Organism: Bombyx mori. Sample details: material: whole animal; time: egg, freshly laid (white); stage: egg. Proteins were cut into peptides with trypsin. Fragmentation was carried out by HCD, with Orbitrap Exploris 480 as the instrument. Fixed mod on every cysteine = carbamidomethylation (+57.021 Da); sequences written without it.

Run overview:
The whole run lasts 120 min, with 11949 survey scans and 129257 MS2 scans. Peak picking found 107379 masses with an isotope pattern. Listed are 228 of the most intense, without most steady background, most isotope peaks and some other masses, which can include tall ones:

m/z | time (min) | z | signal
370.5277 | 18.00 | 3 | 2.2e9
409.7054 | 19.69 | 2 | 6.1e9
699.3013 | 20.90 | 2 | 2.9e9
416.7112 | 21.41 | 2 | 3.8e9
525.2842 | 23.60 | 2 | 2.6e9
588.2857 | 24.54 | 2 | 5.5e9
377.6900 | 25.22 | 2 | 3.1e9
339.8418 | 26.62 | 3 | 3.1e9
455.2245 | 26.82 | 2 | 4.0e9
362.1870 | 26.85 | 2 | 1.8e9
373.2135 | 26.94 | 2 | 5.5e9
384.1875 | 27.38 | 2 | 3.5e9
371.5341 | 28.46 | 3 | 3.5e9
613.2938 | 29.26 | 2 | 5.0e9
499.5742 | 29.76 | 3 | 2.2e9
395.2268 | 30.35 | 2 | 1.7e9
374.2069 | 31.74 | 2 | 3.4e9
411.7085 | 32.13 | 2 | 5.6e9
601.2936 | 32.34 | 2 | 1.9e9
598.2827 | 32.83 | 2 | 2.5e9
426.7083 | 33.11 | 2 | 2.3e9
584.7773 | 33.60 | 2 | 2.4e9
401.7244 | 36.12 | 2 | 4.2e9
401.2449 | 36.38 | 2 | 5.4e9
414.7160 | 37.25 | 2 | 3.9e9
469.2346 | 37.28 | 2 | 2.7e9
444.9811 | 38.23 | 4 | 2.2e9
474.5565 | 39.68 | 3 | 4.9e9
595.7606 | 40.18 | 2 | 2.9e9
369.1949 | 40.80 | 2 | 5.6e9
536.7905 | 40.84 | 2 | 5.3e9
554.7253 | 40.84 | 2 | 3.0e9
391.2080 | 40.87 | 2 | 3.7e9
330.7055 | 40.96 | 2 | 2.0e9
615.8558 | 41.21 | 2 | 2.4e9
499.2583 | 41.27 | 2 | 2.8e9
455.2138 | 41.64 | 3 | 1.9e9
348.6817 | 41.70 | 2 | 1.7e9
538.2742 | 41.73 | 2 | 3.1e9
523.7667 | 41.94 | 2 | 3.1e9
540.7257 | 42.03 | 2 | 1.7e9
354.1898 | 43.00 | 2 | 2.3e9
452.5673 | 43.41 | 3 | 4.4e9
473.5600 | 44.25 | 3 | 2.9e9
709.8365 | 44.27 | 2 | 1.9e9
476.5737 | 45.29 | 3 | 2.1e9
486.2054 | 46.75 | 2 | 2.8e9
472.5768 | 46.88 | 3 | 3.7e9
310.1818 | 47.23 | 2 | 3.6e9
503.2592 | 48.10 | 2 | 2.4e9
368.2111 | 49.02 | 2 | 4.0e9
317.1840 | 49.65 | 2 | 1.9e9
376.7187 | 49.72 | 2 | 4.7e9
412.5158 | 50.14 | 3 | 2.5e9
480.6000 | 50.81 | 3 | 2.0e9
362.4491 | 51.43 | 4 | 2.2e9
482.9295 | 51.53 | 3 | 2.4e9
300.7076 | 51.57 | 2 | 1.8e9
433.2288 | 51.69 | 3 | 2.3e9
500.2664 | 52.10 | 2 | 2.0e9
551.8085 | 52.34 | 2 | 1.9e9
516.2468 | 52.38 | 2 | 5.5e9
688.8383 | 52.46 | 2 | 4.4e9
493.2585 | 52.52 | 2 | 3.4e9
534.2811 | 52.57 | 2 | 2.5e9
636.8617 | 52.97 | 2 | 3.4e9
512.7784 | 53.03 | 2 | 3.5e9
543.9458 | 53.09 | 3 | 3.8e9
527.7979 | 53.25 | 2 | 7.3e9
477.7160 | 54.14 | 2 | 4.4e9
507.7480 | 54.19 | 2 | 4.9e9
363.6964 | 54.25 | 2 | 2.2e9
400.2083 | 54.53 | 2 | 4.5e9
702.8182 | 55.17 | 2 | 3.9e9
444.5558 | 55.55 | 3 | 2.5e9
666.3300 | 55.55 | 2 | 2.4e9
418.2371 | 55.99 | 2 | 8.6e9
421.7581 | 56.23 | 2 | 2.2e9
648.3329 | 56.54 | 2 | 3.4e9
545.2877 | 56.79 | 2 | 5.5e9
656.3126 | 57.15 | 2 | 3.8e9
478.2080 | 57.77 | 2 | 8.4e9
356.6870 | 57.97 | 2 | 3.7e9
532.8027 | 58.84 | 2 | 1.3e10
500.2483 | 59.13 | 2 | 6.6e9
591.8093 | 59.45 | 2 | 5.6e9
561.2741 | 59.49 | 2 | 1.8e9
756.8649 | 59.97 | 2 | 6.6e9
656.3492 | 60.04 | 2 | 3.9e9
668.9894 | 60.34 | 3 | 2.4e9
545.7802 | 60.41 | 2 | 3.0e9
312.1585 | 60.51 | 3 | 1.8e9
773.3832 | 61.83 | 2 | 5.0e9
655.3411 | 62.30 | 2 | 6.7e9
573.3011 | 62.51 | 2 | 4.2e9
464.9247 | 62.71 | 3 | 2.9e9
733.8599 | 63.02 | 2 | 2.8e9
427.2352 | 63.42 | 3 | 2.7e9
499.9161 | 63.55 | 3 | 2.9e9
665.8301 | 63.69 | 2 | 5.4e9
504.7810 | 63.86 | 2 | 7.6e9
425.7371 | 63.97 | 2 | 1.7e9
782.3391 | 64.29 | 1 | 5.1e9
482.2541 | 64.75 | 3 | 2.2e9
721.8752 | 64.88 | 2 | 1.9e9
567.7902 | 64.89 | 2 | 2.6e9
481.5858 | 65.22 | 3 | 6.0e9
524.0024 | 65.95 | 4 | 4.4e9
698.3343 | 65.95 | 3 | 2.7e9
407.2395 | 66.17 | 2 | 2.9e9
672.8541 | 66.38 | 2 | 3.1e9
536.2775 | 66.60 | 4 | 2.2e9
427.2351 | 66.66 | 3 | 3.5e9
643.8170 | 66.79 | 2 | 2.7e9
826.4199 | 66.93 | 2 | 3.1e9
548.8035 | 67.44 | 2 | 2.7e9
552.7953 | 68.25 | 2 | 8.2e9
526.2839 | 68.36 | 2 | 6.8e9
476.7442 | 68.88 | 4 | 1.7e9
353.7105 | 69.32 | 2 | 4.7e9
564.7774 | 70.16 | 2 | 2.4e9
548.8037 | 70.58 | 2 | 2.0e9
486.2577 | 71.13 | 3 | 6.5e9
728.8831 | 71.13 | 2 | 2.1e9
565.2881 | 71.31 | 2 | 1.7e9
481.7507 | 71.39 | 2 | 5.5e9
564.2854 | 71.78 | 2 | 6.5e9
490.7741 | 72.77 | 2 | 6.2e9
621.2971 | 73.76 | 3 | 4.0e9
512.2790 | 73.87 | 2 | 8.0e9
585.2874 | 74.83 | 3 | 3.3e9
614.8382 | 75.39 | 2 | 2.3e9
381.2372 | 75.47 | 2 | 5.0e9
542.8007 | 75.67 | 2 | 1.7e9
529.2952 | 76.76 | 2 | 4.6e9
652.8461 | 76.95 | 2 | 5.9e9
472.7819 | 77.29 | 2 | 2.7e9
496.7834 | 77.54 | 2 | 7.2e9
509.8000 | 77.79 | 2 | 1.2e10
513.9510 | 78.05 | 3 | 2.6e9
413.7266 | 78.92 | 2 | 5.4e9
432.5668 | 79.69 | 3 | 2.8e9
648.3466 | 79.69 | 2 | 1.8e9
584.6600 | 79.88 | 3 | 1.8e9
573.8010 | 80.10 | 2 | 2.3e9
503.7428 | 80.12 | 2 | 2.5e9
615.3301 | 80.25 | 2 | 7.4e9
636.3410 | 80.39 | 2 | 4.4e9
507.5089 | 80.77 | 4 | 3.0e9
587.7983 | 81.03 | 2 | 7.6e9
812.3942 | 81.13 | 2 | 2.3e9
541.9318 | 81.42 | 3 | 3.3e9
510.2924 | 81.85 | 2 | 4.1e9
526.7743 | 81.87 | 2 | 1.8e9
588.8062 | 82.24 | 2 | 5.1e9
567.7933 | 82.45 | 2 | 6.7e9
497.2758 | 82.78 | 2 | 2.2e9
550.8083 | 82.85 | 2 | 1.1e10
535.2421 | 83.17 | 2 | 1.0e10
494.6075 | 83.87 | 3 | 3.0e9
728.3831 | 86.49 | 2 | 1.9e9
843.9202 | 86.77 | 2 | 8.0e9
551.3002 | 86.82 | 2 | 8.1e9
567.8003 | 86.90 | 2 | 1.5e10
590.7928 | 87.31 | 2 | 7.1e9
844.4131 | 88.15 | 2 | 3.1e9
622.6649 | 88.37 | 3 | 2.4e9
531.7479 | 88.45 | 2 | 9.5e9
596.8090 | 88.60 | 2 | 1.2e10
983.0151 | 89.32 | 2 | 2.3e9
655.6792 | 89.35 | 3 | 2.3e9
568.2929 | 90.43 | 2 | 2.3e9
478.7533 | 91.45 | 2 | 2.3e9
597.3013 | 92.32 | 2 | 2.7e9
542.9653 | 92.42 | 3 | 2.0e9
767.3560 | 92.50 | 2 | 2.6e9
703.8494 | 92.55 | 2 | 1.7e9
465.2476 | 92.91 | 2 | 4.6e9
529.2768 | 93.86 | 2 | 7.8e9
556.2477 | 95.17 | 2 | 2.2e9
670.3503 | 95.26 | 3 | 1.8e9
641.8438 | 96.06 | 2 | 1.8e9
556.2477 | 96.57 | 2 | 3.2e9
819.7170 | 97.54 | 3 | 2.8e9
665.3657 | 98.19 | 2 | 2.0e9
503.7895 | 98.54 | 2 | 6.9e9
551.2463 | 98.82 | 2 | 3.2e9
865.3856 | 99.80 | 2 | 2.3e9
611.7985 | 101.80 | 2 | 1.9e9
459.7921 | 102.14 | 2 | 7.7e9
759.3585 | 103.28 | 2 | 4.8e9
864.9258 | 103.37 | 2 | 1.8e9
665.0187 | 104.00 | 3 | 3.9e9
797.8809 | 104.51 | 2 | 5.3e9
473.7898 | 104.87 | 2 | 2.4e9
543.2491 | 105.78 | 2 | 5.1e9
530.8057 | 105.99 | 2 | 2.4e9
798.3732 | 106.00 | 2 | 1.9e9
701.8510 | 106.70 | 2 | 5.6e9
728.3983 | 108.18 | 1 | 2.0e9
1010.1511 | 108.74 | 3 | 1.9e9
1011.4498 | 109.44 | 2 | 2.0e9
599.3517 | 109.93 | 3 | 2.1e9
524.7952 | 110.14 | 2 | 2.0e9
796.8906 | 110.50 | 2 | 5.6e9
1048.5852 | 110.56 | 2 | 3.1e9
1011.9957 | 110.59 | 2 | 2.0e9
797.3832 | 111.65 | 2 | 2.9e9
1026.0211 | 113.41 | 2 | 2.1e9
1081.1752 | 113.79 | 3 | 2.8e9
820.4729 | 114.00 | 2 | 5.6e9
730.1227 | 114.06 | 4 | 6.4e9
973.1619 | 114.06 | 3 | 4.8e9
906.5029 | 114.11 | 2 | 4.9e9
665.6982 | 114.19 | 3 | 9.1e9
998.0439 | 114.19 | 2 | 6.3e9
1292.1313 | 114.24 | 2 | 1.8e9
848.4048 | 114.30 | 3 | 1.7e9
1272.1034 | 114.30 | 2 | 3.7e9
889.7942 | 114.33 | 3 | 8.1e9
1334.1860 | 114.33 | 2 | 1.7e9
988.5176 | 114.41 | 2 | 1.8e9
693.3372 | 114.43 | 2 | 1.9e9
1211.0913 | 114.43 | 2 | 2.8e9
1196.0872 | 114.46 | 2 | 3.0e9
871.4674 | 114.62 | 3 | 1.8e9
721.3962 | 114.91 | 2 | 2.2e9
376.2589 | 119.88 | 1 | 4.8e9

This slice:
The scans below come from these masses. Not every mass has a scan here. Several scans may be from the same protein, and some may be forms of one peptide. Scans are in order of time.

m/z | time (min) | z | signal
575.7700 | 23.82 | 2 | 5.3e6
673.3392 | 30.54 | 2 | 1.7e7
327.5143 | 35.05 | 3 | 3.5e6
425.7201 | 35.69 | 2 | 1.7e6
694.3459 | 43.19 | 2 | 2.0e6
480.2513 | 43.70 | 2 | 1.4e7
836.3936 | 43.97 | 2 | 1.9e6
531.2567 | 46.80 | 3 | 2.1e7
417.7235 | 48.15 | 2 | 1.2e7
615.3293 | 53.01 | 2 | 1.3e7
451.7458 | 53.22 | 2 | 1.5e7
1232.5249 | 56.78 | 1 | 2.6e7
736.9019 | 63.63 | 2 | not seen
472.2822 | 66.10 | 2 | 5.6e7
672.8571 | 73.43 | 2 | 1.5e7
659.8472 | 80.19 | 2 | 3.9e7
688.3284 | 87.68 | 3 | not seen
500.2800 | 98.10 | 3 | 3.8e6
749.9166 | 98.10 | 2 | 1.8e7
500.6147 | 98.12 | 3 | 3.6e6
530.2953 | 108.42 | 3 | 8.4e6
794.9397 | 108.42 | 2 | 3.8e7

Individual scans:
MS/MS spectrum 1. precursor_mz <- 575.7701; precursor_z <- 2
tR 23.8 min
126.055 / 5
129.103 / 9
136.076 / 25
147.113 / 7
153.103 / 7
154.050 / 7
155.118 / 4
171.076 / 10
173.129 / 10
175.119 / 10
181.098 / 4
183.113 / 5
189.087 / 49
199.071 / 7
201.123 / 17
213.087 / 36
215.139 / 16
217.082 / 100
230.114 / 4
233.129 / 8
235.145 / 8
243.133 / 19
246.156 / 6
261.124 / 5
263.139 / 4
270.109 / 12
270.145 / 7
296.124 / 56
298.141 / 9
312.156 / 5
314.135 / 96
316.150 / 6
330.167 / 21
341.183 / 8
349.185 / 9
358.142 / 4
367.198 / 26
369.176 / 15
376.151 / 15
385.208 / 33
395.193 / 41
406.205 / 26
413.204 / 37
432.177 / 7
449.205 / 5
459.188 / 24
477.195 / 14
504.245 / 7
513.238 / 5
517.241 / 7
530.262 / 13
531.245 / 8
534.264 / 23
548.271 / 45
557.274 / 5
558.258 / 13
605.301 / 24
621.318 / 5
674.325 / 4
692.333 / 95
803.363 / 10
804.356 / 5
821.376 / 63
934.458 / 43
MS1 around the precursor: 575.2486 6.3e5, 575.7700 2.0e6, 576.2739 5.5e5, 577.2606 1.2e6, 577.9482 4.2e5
Top hit: SELESAQGSSR - 0.99
Protein: Ribosome-binding protein 1 (A0A8R2DL96)
Annotation:
175.119  y(1)
349.185  y(3)
406.205  y(4)
534.264  y(5)
605.301  y(6)
692.333  y(7)
821.376  y(8)
934.458  y(9)
217.082  b(2)
330.167  b(3)
517.241  y(5)-NH3
674.325  y(7)-H2O
803.363  y(8)-H2O
804.356  y(8)-NH3
199.071  b(2)-H2O
312.156  b(3)-H2O
189.087  a(2)
215.139  int(EL-CO)
243.133  int(EL)

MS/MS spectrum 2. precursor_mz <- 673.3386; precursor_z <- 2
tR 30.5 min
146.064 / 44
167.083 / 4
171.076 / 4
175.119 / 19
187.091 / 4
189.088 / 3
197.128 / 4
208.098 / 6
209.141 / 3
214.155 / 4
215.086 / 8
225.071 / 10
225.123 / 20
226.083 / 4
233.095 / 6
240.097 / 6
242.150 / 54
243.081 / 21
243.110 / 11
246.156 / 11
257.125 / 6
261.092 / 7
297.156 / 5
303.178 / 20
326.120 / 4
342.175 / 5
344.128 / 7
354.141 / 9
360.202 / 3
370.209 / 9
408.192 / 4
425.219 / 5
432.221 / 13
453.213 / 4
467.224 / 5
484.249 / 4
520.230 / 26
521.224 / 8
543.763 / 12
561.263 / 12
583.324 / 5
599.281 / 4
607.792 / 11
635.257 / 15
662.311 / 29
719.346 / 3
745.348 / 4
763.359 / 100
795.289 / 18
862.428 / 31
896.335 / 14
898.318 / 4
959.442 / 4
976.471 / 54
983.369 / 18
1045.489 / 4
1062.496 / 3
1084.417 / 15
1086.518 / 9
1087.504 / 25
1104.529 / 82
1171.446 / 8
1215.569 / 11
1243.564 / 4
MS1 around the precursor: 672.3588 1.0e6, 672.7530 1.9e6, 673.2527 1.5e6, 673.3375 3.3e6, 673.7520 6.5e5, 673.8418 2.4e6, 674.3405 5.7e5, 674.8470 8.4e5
Top hit: LQQNVTTEEQR - 0.99
Protein: Ribosome-binding protein 1 (A0A8R2DL96)
Annotation:
175.119  y(1)
303.178  y(2)
432.221  y(3)
561.263  y(4)
662.311  y(5)
763.359  y(6)
862.428  y(7)
976.471  y(8)
1104.529  y(9)
242.150  b(2)
370.209  b(3)
484.249  b(4)
583.324  b(5)
745.348  y(6)-H2O
959.442  y(8)-NH3
1086.518  y(9)-H2O
1087.504  y(9)-NH3
543.763  y(9)-H2O^2
1215.569  y(10)-NH3
607.792  y(10)-H2O^2
225.123  b(2)-NH3
467.224  b(4)-NH3
214.155  a(2)
243.110  int(QN)
257.125  int(QQ)
342.175  int(QNV)

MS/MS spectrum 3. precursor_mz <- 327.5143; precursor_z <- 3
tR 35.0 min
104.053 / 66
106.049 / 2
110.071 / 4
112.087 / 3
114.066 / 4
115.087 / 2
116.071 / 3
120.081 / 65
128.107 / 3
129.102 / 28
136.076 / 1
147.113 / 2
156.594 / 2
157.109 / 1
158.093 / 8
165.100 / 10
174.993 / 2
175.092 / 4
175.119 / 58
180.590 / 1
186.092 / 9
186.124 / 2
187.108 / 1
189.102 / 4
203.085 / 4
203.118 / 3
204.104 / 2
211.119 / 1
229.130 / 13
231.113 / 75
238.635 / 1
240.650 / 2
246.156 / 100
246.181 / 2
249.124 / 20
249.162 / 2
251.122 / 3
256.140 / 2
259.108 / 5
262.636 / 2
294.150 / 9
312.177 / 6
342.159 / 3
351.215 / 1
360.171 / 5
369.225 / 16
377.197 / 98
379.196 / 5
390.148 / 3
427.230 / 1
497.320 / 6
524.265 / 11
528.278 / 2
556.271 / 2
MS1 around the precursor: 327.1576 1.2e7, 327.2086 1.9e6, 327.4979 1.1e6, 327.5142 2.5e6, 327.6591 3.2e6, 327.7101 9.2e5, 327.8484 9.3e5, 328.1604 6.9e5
Top hit: no peptide assigned

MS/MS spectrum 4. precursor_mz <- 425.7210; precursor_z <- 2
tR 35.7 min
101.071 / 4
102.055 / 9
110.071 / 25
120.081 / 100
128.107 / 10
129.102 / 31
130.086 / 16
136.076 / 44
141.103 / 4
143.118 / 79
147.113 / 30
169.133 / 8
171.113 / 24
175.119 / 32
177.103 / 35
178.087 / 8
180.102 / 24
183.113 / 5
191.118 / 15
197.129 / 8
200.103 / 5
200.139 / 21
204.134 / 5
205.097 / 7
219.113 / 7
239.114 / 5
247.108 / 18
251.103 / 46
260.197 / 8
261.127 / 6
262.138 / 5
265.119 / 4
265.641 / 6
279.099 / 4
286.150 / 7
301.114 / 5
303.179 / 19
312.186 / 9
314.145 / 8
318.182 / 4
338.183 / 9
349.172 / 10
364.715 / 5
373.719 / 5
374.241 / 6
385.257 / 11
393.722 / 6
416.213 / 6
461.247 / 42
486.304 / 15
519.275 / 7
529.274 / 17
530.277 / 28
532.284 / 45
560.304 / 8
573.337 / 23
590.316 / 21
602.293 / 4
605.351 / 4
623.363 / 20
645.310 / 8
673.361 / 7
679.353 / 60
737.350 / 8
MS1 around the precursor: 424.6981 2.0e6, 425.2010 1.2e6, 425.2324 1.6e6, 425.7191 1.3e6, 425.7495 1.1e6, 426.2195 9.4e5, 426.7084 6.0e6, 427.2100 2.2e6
Top hit: LM[Oxidation]AGLSDK - 0.90
Protein: Ribosome-binding protein 1 (A0A8R2DL96)
Annotation:
147.113  y(1)
262.138  y(2)
349.172  y(3)
519.275  y(5)
590.316  y(6)
737.350  y(7)
261.127  b(2)
129.102  y(1)-H2O
130.086  y(1)-NH3
197.129  b(2)-CH4SO
393.722  p-CH4SO^2

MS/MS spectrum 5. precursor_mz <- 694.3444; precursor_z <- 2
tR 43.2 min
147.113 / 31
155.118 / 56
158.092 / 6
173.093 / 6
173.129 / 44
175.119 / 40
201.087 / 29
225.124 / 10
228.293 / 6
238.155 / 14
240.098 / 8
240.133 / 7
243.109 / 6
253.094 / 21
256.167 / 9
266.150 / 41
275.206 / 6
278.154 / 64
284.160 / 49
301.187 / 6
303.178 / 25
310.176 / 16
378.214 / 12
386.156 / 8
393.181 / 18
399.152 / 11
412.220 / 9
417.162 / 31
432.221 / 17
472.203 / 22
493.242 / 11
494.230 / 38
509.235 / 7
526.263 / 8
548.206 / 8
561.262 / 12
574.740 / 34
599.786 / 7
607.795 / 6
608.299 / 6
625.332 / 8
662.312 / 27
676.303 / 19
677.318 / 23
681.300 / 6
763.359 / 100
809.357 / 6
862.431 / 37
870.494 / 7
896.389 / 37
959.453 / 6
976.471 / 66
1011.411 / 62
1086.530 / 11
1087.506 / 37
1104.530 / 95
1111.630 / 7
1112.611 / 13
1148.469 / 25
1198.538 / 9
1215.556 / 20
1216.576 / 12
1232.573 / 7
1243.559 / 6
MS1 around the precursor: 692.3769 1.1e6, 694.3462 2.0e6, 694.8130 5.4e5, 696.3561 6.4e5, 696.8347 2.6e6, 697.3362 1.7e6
Relative to scan 2, this peptide measures about 42.01 Da heavier. Shared peaks include scan 2's y(2), y(3), y(4), y(5), y(6), y(7), y(8) and y(9). Moved by the same mass: that scan's b(2) to 284.160, b(3) to 412.220, b(4) to 526.263, b(5) to 625.332.
Top hit: [Acetyl]-LQQNVTTEEQR - 0.70
Protein: Ribosome-binding protein 1 (A0A8R2DL96), if the peptide is right
Annotation:
175.119  y(1)
303.178  y(2)
432.221  y(3)
561.262  y(4)
662.312  y(5)
763.359  y(6)
862.431  y(7)
976.471  y(8)
1104.530  y(9)
284.160  b(2)
412.220  b(3)
526.263  b(4)
625.332  b(5)
158.092  y(1)-NH3
959.453  y(8)-NH3
1087.506  y(9)-NH3
1215.556  y(10)-NH3
607.795  y(10)-H2O^2
266.150  b(2)-H2O
509.235  b(4)-NH3
608.299  b(5)-NH3
256.167  a(2)
243.109  int(QN)

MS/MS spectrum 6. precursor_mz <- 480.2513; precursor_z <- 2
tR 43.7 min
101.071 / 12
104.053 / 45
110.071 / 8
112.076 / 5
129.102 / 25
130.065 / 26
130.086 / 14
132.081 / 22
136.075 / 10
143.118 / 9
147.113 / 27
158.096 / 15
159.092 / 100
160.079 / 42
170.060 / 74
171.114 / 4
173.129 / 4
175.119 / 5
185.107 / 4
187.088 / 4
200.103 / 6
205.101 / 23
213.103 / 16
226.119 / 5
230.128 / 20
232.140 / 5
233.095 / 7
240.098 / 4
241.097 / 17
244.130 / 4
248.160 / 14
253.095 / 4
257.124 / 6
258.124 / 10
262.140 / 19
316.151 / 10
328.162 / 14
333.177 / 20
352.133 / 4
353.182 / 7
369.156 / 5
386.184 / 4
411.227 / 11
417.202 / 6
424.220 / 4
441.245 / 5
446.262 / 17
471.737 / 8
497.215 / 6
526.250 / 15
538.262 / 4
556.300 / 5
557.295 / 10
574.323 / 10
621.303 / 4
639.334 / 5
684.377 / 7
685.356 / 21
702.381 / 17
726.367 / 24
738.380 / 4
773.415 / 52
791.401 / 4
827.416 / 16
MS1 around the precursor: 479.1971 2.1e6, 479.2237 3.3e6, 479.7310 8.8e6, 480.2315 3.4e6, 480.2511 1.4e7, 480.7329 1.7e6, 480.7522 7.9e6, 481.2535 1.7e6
Top hit: WAQQLADK - 0.99
Protein: Ribosome-binding protein 1 (A0A8R2DL96)
Annotation:
147.113  y(1)
262.140  y(2)
333.177  y(3)
446.262  y(4)
574.323  y(5)
702.381  y(6)
773.415  y(7)
258.124  b(2)
386.184  b(3)
129.102  y(1)-H2O
130.086  y(1)-NH3
244.130  y(2)-H2O
316.151  y(3)-NH3
557.295  y(5)-NH3
685.356  y(6)-NH3
369.156  b(3)-NH3
497.215  b(4)-NH3
230.128  a(2)
471.737  p-NH3^2
200.103  int(AQ)
257.124  int(QQ)
328.162  int(AQQ)
441.245  int(AQQL)
101.071  immonium Q
159.092  immonium W

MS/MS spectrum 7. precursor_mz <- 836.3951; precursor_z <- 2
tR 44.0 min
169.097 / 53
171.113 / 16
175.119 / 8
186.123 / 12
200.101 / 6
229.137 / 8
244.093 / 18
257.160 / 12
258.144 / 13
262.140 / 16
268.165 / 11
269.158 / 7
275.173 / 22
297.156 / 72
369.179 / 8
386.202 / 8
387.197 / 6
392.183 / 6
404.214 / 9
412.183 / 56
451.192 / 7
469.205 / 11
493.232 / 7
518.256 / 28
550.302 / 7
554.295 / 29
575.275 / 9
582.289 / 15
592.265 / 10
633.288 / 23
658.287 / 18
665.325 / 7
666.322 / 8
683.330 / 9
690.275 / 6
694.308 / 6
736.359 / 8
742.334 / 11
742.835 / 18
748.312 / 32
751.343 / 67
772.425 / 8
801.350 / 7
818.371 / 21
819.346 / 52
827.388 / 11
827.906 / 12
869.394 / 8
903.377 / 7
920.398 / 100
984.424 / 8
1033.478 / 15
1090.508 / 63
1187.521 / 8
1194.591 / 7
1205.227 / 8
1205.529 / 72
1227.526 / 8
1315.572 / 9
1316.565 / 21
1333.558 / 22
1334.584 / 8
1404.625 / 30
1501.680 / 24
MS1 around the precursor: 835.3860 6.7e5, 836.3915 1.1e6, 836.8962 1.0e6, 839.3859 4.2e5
Top hit: AVPAQN[Deamidated]GLTADDNEQK - 0.99
Protein: Ribosome-binding protein 1 (A0A8R2DL96)
Annotation:
275.173  y(2)
404.214  y(3)
518.256  y(4)
633.288  y(5)
748.312  y(6)
819.346  y(7)
920.398  y(8)
1033.478  y(9)
1090.508  y(10)
1205.529  y(11)
1404.625  y(13)
1501.680  y(14)
751.343  y(14)^2
171.113  b(2)
268.165  b(3)
582.289  b(6)
257.160  y(2)-H2O
258.144  y(2)-NH3
386.202  y(3)-H2O
903.377  y(8)-NH3
1187.521  y(11)-H2O
1315.572  y(12)-H2O
1316.565  y(12)-NH3
658.287  y(12)-H2O^2
694.308  y(13)-NH3^2
742.334  y(14)-H2O^2
742.835  y(14)-NH3^2
554.295  a(6)
827.388  p-H2O^2
169.097  int(PA)
200.101  int(AQ)
244.093  int(QN[Deamidated])
297.156  int(PAQ)
412.183  int(PAQN[Deamidated])
469.205  int(PAQN[Deamidated]G)

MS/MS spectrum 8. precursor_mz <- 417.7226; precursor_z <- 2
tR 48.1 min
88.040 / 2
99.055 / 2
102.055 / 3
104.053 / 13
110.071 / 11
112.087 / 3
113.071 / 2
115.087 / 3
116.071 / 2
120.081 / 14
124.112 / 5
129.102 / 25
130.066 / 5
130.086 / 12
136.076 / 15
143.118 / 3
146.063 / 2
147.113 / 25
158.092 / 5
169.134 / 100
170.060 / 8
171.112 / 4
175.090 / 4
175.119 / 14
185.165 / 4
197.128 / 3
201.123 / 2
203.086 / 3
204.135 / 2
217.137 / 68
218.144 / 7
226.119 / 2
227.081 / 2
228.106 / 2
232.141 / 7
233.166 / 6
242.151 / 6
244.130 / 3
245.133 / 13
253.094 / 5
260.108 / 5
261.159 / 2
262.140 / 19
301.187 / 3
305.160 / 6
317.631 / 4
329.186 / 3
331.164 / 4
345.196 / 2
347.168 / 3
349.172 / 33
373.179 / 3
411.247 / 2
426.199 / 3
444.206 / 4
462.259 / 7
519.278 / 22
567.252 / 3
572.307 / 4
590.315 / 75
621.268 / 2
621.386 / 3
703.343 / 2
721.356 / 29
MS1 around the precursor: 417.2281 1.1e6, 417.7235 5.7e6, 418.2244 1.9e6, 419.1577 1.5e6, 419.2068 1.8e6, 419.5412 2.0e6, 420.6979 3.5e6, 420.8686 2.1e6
Against scan 4, this peptide measures about 16.00 Da lighter. Shared peaks include that scan's y(1), y(2), y(3), y(5) and y(6). Moved by the same mass: scan 4's b(2) to 245.133, y(7) to 721.356.
Top hit: LMAGLSDK - 0.99
Protein: Ribosome-binding protein 1 (A0A8R2DL96)
Annotation:
147.113  y(1)
262.140  y(2)
349.172  y(3)
462.259  y(4)
519.278  y(5)
590.315  y(6)
721.356  y(7)
245.133  b(2)
129.102  y(1)-H2O
130.086  y(1)-NH3
244.130  y(2)-H2O
331.164  y(3)-H2O
572.307  y(6)-H2O
703.343  y(7)-H2O
217.137  a(2)
143.118  int(GL-CO)
171.112  int(GL)
175.090  int(MA-CO)
201.123  int(LS)
203.086  int(MA)
242.151  int(AGL)
260.108  int(MAG)
88.040  immonium D
104.053  immonium M

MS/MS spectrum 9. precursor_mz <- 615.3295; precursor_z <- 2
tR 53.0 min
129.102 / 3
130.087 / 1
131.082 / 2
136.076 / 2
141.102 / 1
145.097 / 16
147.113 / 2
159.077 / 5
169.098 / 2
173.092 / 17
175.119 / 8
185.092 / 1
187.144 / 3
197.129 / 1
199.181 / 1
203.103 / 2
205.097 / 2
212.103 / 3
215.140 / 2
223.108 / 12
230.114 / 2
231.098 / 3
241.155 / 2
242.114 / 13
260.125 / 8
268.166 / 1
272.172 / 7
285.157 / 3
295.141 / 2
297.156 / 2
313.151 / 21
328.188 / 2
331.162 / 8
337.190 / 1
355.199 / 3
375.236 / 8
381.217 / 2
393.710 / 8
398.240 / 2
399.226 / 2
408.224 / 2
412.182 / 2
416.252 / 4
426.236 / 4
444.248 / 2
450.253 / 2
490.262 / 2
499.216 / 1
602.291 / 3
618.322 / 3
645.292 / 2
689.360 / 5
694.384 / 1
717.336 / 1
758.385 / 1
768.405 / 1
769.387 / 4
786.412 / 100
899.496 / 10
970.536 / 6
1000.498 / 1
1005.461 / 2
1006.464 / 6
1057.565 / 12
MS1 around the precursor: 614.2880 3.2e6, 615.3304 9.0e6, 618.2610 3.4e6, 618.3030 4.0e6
Top hit: TASALPAQDSLR - 0.99
Protein: Ribosome-binding protein 1 (A0A8R2DL96)
Annotation:
175.119  y(1)
375.236  y(3)
490.262  y(4)
618.322  y(5)
689.360  y(6)
786.412  y(7)
393.710  y(7)^2
899.496  y(8)
450.253  y(8)^2
970.536  y(9)
1057.565  y(10)
173.092  b(2)
260.125  b(3)
331.162  b(4)
444.248  b(5)
768.405  y(7)-H2O
769.387  y(7)-NH3
242.114  b(3)-H2O
313.151  b(4)-H2O
426.236  b(5)-H2O
145.097  a(2)
416.252  a(5)
131.082  int(AS-CO)
141.102  int(PA-CO)
159.077  int(AS)
169.098  int(PA)
212.103  int(ASA-H2O)
230.114  int(ASA)
297.156  int(PAQ)
412.182  int(PAQD)
499.216  int(PAQDS)

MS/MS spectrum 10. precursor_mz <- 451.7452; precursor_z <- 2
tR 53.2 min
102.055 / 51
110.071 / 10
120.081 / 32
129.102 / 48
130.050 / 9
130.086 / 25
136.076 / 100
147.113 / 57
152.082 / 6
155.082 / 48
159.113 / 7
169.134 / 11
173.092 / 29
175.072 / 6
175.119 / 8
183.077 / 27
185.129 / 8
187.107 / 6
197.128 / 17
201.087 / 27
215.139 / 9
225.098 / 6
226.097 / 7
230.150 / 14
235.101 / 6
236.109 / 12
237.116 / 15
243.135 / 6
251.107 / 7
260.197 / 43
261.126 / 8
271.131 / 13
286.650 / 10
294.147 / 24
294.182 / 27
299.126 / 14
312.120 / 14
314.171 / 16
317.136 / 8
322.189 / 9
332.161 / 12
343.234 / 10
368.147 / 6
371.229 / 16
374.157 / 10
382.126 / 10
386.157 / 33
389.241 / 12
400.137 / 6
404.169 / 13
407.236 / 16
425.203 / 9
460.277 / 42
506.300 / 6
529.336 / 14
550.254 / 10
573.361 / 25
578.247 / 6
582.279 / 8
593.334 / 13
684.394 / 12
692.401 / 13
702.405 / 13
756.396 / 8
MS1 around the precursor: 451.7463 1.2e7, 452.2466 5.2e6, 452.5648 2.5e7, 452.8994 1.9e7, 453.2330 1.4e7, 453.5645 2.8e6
Top hit: EAELAELK - 0.99
Protein: Ribosome-binding protein 1 (A0A8R2DL96)
Annotation:
147.113  y(1)
260.197  y(2)
389.241  y(3)
460.277  y(4)
573.361  y(5)
702.405  y(6)
201.087  b(2)
129.102  y(1)-H2O
130.086  y(1)-NH3
371.229  y(3)-H2O
684.394  y(6)-H2O
183.077  b(2)-H2O
312.120  b(3)-H2O
425.203  b(4)-H2O
102.055  a(1)
173.092  a(2)
314.171  int(AEL)

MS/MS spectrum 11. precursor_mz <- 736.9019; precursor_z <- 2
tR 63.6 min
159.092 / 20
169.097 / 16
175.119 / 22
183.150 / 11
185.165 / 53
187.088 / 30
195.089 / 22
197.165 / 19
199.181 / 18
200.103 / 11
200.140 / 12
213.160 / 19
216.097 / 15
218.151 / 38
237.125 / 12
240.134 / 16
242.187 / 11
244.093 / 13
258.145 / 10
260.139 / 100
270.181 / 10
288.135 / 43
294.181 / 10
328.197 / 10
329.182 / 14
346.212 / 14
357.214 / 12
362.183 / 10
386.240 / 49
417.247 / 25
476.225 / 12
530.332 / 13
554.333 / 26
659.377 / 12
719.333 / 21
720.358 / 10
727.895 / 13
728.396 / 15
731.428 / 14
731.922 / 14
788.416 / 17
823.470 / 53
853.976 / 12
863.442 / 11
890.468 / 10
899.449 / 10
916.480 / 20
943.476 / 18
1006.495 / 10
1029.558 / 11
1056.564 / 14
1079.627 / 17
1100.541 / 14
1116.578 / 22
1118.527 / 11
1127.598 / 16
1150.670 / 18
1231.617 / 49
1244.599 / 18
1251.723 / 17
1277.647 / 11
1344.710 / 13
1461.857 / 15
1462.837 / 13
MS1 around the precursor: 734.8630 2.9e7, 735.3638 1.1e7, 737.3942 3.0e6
Top hit: KIDSLQEELAQAK - 0.99
Protein: Ribosome-binding protein 1 (A0A8R2DL96)
Annotation:
218.151  y(2)
346.212  y(3)
417.247  y(4)
530.332  y(5)
659.377  y(6)
788.416  y(7)
916.480  y(8)
1029.558  y(9)
1116.578  y(10)
1231.617  y(11)
1344.710  y(12)
242.187  b(2)
357.214  b(3)
943.476  b(8)
1056.564  b(9)
1127.598  b(10)
200.140  y(2)-H2O
328.197  y(3)-H2O
329.182  y(3)-NH3
899.449  y(8)-NH3
727.895  p-H2O^2
728.396  p-NH3^2

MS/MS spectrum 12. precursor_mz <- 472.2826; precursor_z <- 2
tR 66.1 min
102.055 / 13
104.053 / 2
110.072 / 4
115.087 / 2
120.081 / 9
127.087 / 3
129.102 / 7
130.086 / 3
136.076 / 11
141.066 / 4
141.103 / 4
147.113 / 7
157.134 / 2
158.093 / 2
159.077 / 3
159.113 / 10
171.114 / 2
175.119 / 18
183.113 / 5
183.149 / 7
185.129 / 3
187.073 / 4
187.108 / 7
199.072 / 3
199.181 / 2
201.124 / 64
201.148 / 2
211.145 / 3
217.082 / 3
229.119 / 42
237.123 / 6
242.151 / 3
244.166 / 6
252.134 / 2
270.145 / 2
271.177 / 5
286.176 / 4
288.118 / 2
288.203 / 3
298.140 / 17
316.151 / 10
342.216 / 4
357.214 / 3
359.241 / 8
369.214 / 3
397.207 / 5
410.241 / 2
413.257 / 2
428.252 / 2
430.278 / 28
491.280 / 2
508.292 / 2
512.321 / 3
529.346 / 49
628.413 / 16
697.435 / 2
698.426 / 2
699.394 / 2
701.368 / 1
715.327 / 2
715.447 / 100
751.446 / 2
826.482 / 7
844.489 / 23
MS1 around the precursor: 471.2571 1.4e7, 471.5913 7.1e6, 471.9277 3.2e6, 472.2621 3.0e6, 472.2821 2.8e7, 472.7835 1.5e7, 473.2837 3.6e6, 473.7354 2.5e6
Top hit: VESVVAALR - 0.99
Protein: Ribosome-binding protein 1 (A0A8R2DL96)
Annotation:
175.119  y(1)
288.203  y(2)
359.241  y(3)
430.278  y(4)
529.346  y(5)
628.413  y(6)
715.447  y(7)
844.489  y(8)
229.119  b(2)
316.151  b(3)
158.093  y(1)-NH3
271.177  y(2)-NH3
342.216  y(3)-NH3
512.321  y(5)-NH3
697.435  y(7)-H2O
698.426  y(7)-NH3
826.482  y(8)-H2O
298.140  b(3)-H2O
397.207  b(4)-H2O
201.124  a(2)
157.134  int(AL-CO)
159.113  int(SV-CO)
171.114  int(VA)
185.129  int(AL)
187.108  int(SV)
199.072  int(ES-H2O)
217.082  int(ES)
242.151  int(VAA)
286.176  int(SVV)
357.214  int(SVVA)
102.055  immonium E

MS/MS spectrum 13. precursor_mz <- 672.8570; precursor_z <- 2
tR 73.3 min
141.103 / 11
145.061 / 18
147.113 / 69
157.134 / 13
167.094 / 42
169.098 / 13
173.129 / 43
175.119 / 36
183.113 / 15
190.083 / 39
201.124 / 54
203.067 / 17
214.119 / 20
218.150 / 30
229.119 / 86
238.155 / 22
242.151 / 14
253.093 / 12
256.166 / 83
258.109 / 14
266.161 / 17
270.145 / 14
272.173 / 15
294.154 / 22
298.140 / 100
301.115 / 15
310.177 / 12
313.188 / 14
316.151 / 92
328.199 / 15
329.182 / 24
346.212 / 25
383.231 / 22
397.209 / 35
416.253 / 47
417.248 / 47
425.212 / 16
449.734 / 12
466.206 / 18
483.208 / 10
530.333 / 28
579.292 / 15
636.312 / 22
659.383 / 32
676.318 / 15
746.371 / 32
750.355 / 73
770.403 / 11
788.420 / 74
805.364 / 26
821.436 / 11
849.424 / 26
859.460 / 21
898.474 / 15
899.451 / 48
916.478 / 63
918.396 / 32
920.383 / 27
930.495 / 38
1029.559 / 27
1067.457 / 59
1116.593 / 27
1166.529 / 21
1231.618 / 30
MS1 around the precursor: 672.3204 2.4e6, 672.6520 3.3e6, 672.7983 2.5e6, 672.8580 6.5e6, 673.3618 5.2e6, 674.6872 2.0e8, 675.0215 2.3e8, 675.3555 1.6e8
Against scan 11, this peptide measures about 128.09 Da lighter. Recurring here: that scan's y(3), y(4), y(5), y(7), y(8), y(9), y(10) and y(11). Moved by the same mass: scan 11's b(3) to 229.119 (b(2) here).
Top hit: IDSLQEELAQAK - 0.99
Protein: Ribosome-binding protein 1 (A0A8R2DL96)
Annotation:
147.113  y(1)
218.150  y(2)
346.212  y(3)
417.248  y(4)
530.333  y(5)
788.420  y(7)
916.478  y(8)
1029.559  y(9)
1116.593  y(10)
1231.618  y(11)
229.119  b(2)
316.151  b(3)
328.199  y(3)-H2O
329.182  y(3)-NH3
770.403  y(7)-H2O
898.474  y(8)-H2O
899.451  y(8)-NH3
449.734  y(8)-H2O^2
298.140  b(3)-H2O
201.124  a(2)
203.067  int(DS)
242.151  int(LQ)
258.109  int(QE)
313.188  int(LAQ)

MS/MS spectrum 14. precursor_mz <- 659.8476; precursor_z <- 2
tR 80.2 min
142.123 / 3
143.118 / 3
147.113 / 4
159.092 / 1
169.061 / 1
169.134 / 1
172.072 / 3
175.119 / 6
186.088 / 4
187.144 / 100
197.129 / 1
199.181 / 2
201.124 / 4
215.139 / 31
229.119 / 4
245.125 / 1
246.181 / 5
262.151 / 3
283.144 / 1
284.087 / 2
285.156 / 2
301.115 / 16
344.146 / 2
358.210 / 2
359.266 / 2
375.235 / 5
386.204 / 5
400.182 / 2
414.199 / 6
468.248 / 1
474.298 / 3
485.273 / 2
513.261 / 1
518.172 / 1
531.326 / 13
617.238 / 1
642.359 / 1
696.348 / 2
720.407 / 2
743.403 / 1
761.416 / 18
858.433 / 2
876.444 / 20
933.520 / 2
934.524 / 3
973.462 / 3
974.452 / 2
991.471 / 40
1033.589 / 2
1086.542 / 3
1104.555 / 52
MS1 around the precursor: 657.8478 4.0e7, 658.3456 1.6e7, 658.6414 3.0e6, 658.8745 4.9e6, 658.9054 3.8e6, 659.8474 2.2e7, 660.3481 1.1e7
Top hit: TIIDDTEGVLSR - 0.99
Protein: Ribosome-binding protein 1 (A0A8R2DL96)
Annotation:
175.119  y(1)
262.151  y(2)
375.235  y(3)
531.326  y(5)
761.416  y(7)
876.444  y(8)
991.471  y(9)
1104.555  y(10)
215.139  b(2)
245.125  y(2)-NH3
358.210  y(3)-NH3
642.359  y(6)-H2O
743.403  y(7)-H2O
858.433  y(8)-H2O
973.462  y(9)-H2O
974.452  y(9)-NH3
1086.542  y(10)-H2O
197.129  b(2)-H2O
187.144  a(2)
201.124  int(LS)
229.119  int(ID)
344.146  int(IDD)

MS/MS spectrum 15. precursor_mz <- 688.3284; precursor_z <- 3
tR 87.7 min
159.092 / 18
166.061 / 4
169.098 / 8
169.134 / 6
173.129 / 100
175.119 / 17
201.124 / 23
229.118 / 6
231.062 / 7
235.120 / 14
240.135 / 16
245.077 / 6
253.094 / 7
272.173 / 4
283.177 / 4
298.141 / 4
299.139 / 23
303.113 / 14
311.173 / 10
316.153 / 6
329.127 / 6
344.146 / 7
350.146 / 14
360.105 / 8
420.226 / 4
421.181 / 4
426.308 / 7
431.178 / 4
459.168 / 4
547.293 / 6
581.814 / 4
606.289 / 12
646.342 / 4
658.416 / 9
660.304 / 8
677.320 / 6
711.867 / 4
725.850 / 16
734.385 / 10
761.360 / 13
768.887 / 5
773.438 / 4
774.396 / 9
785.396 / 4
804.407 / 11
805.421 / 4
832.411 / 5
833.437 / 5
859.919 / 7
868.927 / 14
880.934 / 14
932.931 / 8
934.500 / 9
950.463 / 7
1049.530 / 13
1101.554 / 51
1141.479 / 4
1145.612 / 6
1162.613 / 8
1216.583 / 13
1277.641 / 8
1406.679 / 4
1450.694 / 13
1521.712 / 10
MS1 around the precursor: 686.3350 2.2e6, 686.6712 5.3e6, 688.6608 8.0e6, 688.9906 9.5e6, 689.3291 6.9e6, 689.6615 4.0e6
Top hit: AACPAAAPHDPCADLAWLR - 0.90
Protein: Ribosome-binding protein 1 (A0A8R2DL96)
Annotation:
175.119  y(1)
773.438  y(6)
1101.554  y(9)
1216.583  y(10)
677.320  y(11)^2
1450.694  y(12)
725.850  y(12)^2
832.411  y(15)^2
880.934  y(16)^2
303.113  b(3)
240.135  int(PAA)
311.173  int(PAAA)
329.127  int(ACP)
350.146  int(PHD)
421.181  int(APHD)
159.092  immonium W

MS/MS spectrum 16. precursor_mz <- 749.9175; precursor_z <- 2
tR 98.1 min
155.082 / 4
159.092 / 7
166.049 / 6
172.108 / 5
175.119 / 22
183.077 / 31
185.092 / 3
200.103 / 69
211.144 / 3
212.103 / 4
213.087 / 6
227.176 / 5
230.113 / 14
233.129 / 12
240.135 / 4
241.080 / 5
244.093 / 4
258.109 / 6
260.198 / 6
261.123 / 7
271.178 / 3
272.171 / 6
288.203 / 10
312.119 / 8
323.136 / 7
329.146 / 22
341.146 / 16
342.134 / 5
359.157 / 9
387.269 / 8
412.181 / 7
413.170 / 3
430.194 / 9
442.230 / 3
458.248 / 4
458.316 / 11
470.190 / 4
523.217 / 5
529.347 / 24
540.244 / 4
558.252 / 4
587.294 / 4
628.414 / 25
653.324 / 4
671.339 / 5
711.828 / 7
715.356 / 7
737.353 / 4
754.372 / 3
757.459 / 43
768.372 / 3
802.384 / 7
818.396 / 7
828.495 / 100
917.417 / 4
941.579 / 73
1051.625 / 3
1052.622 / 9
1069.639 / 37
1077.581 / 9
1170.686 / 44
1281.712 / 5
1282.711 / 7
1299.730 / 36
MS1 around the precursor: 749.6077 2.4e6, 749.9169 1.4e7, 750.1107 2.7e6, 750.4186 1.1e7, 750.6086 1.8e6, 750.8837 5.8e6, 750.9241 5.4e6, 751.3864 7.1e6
Top hit: AQETQLAEVAAVLR - 0.99
Protein: Ribosome-binding protein 1 (A0A8R2DL96)
Annotation:
175.119  y(1)
288.203  y(2)
387.269  y(3)
529.347  y(5)
628.414  y(6)
757.459  y(7)
828.495  y(8)
941.579  y(9)
1069.639  y(10)
1170.686  y(11)
1299.730  y(12)
200.103  b(2)
329.146  b(3)
430.194  b(4)
558.252  b(5)
671.339  b(6)
271.178  y(2)-NH3
1051.625  y(10)-H2O
1281.712  y(12)-H2O
1282.711  y(12)-NH3
183.077  b(2)-NH3
312.119  b(3)-NH3
412.181  b(4)-H2O
413.170  b(4)-NH3
540.244  b(5)-H2O
653.324  b(6)-H2O
172.108  a(2)
212.103  int(TQ-H2O)
230.113  int(TQ)
258.109  int(QE)
341.146  int(QET-H2O)
359.157  int(QET)
442.230  int(QLAE)

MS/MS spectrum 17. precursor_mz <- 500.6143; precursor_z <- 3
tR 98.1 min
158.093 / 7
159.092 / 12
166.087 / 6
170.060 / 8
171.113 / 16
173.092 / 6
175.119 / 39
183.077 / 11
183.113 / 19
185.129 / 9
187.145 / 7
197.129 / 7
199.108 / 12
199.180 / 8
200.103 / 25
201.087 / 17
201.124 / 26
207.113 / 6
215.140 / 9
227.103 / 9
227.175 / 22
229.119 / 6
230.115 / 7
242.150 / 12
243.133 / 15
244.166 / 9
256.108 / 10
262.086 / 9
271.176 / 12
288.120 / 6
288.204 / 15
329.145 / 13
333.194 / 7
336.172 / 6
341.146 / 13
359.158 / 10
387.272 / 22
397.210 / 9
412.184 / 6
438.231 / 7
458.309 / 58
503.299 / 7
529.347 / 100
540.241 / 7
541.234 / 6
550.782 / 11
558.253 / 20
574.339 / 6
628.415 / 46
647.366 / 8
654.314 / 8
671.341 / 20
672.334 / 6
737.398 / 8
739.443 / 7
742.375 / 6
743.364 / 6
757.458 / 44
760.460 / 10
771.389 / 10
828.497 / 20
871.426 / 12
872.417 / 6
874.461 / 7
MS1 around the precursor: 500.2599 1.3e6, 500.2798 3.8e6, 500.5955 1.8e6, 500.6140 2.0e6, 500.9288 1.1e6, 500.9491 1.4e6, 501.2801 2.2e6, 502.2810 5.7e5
Top hit: AQETQLAEVAAVLR selected as M+1 - 0.99
Protein: Ribosome-binding protein 1 (A0A8R2DL96)
Annotation:
175.119  y(1)
288.204  y(2)
387.272  y(3)
458.309  y(4)
529.347  y(5)
628.415  y(6)
757.458  y(7)
828.497  y(8)
200.103  b(2)
329.145  b(3)
558.253  b(5)
671.341  b(6)
742.375  b(7)
871.426  b(8)
158.093  y(1)-NH3
271.176  y(2)-NH3
739.443  y(7)-H2O
183.077  b(2)-NH3
412.184  b(4)-H2O
540.241  b(5)-H2O
654.314  b(6)-NH3
171.113  int(VA)
173.092  int(AE-CO)
185.129  int(LA)
201.087  int(AE)
201.124  int(EV-CO)
229.119  int(EV)
230.115  int(TQ)
242.150  int(QL)
341.146  int(QET-H2O)
359.158  int(QET)

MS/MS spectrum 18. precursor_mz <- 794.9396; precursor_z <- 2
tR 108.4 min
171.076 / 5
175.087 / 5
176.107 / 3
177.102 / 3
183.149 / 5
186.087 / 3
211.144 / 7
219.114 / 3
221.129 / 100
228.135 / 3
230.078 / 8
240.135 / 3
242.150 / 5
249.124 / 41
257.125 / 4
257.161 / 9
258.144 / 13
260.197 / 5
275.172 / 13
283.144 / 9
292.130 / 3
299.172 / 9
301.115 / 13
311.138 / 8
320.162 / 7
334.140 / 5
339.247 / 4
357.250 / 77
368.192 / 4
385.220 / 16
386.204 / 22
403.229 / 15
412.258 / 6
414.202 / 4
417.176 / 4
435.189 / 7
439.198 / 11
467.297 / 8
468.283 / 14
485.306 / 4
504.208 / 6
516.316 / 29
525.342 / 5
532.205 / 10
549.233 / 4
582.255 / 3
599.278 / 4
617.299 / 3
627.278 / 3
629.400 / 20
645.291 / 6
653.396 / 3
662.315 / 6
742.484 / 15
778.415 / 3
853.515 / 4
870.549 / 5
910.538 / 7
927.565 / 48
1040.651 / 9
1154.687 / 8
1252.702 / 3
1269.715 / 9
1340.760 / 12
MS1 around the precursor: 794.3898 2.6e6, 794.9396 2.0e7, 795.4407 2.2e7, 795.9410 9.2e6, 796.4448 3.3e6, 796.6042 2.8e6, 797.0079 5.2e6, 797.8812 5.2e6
Top hit: TFADNLGQLLLQQK - 0.99
Protein: Ribosome-binding protein 1 (A0A8R2DL96)
Annotation:
275.172  y(2)
403.229  y(3)
516.316  y(4)
629.400  y(5)
742.484  y(6)
870.549  y(7)
927.565  y(8)
1040.651  y(9)
1154.687  y(10)
1269.715  y(11)
1340.760  y(12)
249.124  b(2)
320.162  b(3)
435.189  b(4)
549.233  b(5)
662.315  b(6)
257.161  y(2)-H2O
258.144  y(2)-NH3
385.220  y(3)-H2O
386.204  y(3)-NH3
853.515  y(7)-NH3
910.538  y(8)-NH3
1252.702  y(11)-NH3
417.176  b(4)-H2O
532.205  b(5)-NH3
645.291  b(6)-NH3
221.129  a(2)
186.087  int(GQ)
219.114  int(FA)
228.135  int(NL)
230.078  int(DN)
242.150  int(QL)
257.125  int(QQ)
299.172  int(LGQ)
301.115  int(ADN)
334.140  int(FAD)
412.258  int(LGQL)
414.202  int(ADNL)

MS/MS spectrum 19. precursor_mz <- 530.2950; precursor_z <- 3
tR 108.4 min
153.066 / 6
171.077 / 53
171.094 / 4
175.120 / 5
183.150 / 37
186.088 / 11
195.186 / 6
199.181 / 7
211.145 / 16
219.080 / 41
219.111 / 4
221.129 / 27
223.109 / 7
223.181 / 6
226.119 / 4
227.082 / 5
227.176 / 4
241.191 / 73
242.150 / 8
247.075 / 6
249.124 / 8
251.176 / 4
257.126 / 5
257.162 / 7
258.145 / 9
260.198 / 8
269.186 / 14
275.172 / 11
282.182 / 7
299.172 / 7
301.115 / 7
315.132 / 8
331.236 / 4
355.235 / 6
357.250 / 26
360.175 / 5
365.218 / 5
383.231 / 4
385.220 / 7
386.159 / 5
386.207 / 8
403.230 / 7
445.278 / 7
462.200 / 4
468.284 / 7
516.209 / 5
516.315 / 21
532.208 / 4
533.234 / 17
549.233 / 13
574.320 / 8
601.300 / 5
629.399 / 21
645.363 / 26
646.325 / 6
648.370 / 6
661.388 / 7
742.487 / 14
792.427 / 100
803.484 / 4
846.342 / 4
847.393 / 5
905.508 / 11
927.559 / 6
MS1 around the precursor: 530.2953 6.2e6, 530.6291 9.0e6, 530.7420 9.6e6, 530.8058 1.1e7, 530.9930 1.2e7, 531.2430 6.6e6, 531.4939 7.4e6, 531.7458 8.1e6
The same neutral mass as scan 18, in a different charge state and at about the same time. Recurring here: that scan's b(2), b(5), y(2), y(3), y(4), y(5), y(6) and y(8).
Top hit: TFADNLGQLLLQQK - 0.99
Protein: Ribosome-binding protein 1 (A0A8R2DL96)
Annotation:
275.172  y(2)
403.230  y(3)
516.315  y(4)
629.399  y(5)
742.487  y(6)
927.559  y(8)
249.124  b(2)
549.233  b(5)
847.393  b(8)
257.162  y(2)-H2O
258.145  y(2)-NH3
385.220  y(3)-H2O
386.207  y(3)-NH3
532.208  b(5)-NH3
221.129  a(2)

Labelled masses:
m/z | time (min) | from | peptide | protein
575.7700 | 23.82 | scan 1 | SELESAQGSSR | Ribosome-binding protein 1 (A0A8R2DL96)
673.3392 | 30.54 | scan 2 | LQQNVTTEEQR | Ribosome-binding protein 1 (A0A8R2DL96)
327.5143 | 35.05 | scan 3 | unknown | -
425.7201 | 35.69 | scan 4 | LM[Oxidation]AGLSDK | Ribosome-binding protein 1 (A0A8R2DL96)
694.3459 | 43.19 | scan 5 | [Acetyl]-LQQNVTTEEQR (uncertain) | Ribosome-binding protein 1 (A0A8R2DL96), if the peptide is right
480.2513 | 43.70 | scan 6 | WAQQLADK | Ribosome-binding protein 1 (A0A8R2DL96)
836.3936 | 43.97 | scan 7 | AVPAQN[Deamidated]GLTADDNEQK | Ribosome-binding protein 1 (A0A8R2DL96)
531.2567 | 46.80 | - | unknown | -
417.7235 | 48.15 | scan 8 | LMAGLSDK | Ribosome-binding protein 1 (A0A8R2DL96)
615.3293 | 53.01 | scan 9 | TASALPAQDSLR | Ribosome-binding protein 1 (A0A8R2DL96)
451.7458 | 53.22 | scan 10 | EAELAELK | Ribosome-binding protein 1 (A0A8R2DL96)
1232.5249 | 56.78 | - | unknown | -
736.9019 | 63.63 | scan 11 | KIDSLQEELAQAK | Ribosome-binding protein 1 (A0A8R2DL96)
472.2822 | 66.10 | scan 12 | VESVVAALR | Ribosome-binding protein 1 (A0A8R2DL96)
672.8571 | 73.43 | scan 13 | IDSLQEELAQAK | Ribosome-binding protein 1 (A0A8R2DL96)
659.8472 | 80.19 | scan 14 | TIIDDTEGVLSR | Ribosome-binding protein 1 (A0A8R2DL96)
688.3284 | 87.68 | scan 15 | AACPAAAPHDPCADLAWLR | Ribosome-binding protein 1 (A0A8R2DL96)
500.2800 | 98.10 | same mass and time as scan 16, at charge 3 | AQETQLAEVAAVLR | Ribosome-binding protein 1 (A0A8R2DL96)
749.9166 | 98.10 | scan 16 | AQETQLAEVAAVLR | Ribosome-binding protein 1 (A0A8R2DL96)
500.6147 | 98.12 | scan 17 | AQETQLAEVAAVLR selected as M+1 | Ribosome-binding protein 1 (A0A8R2DL96)
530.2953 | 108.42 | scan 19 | TFADNLGQLLLQQK | Ribosome-binding protein 1 (A0A8R2DL96)
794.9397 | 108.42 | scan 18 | TFADNLGQLLLQQK | Ribosome-binding protein 1 (A0A8R2DL96)

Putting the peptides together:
- Scans 1, 2, 4, 6, 7, 8, 9, 10, 11, 12, 13, 14, 15, 16, 17, 18 and 19: 14 peptides of Ribosome-binding protein 1 (A0A8R2DL96). These scans cover residues 607-614, 618-633, 642-661, 706-717, 723-769, 811-841, 859-871 and 890-897 of its 913 residues. Scan 5 may belong here too.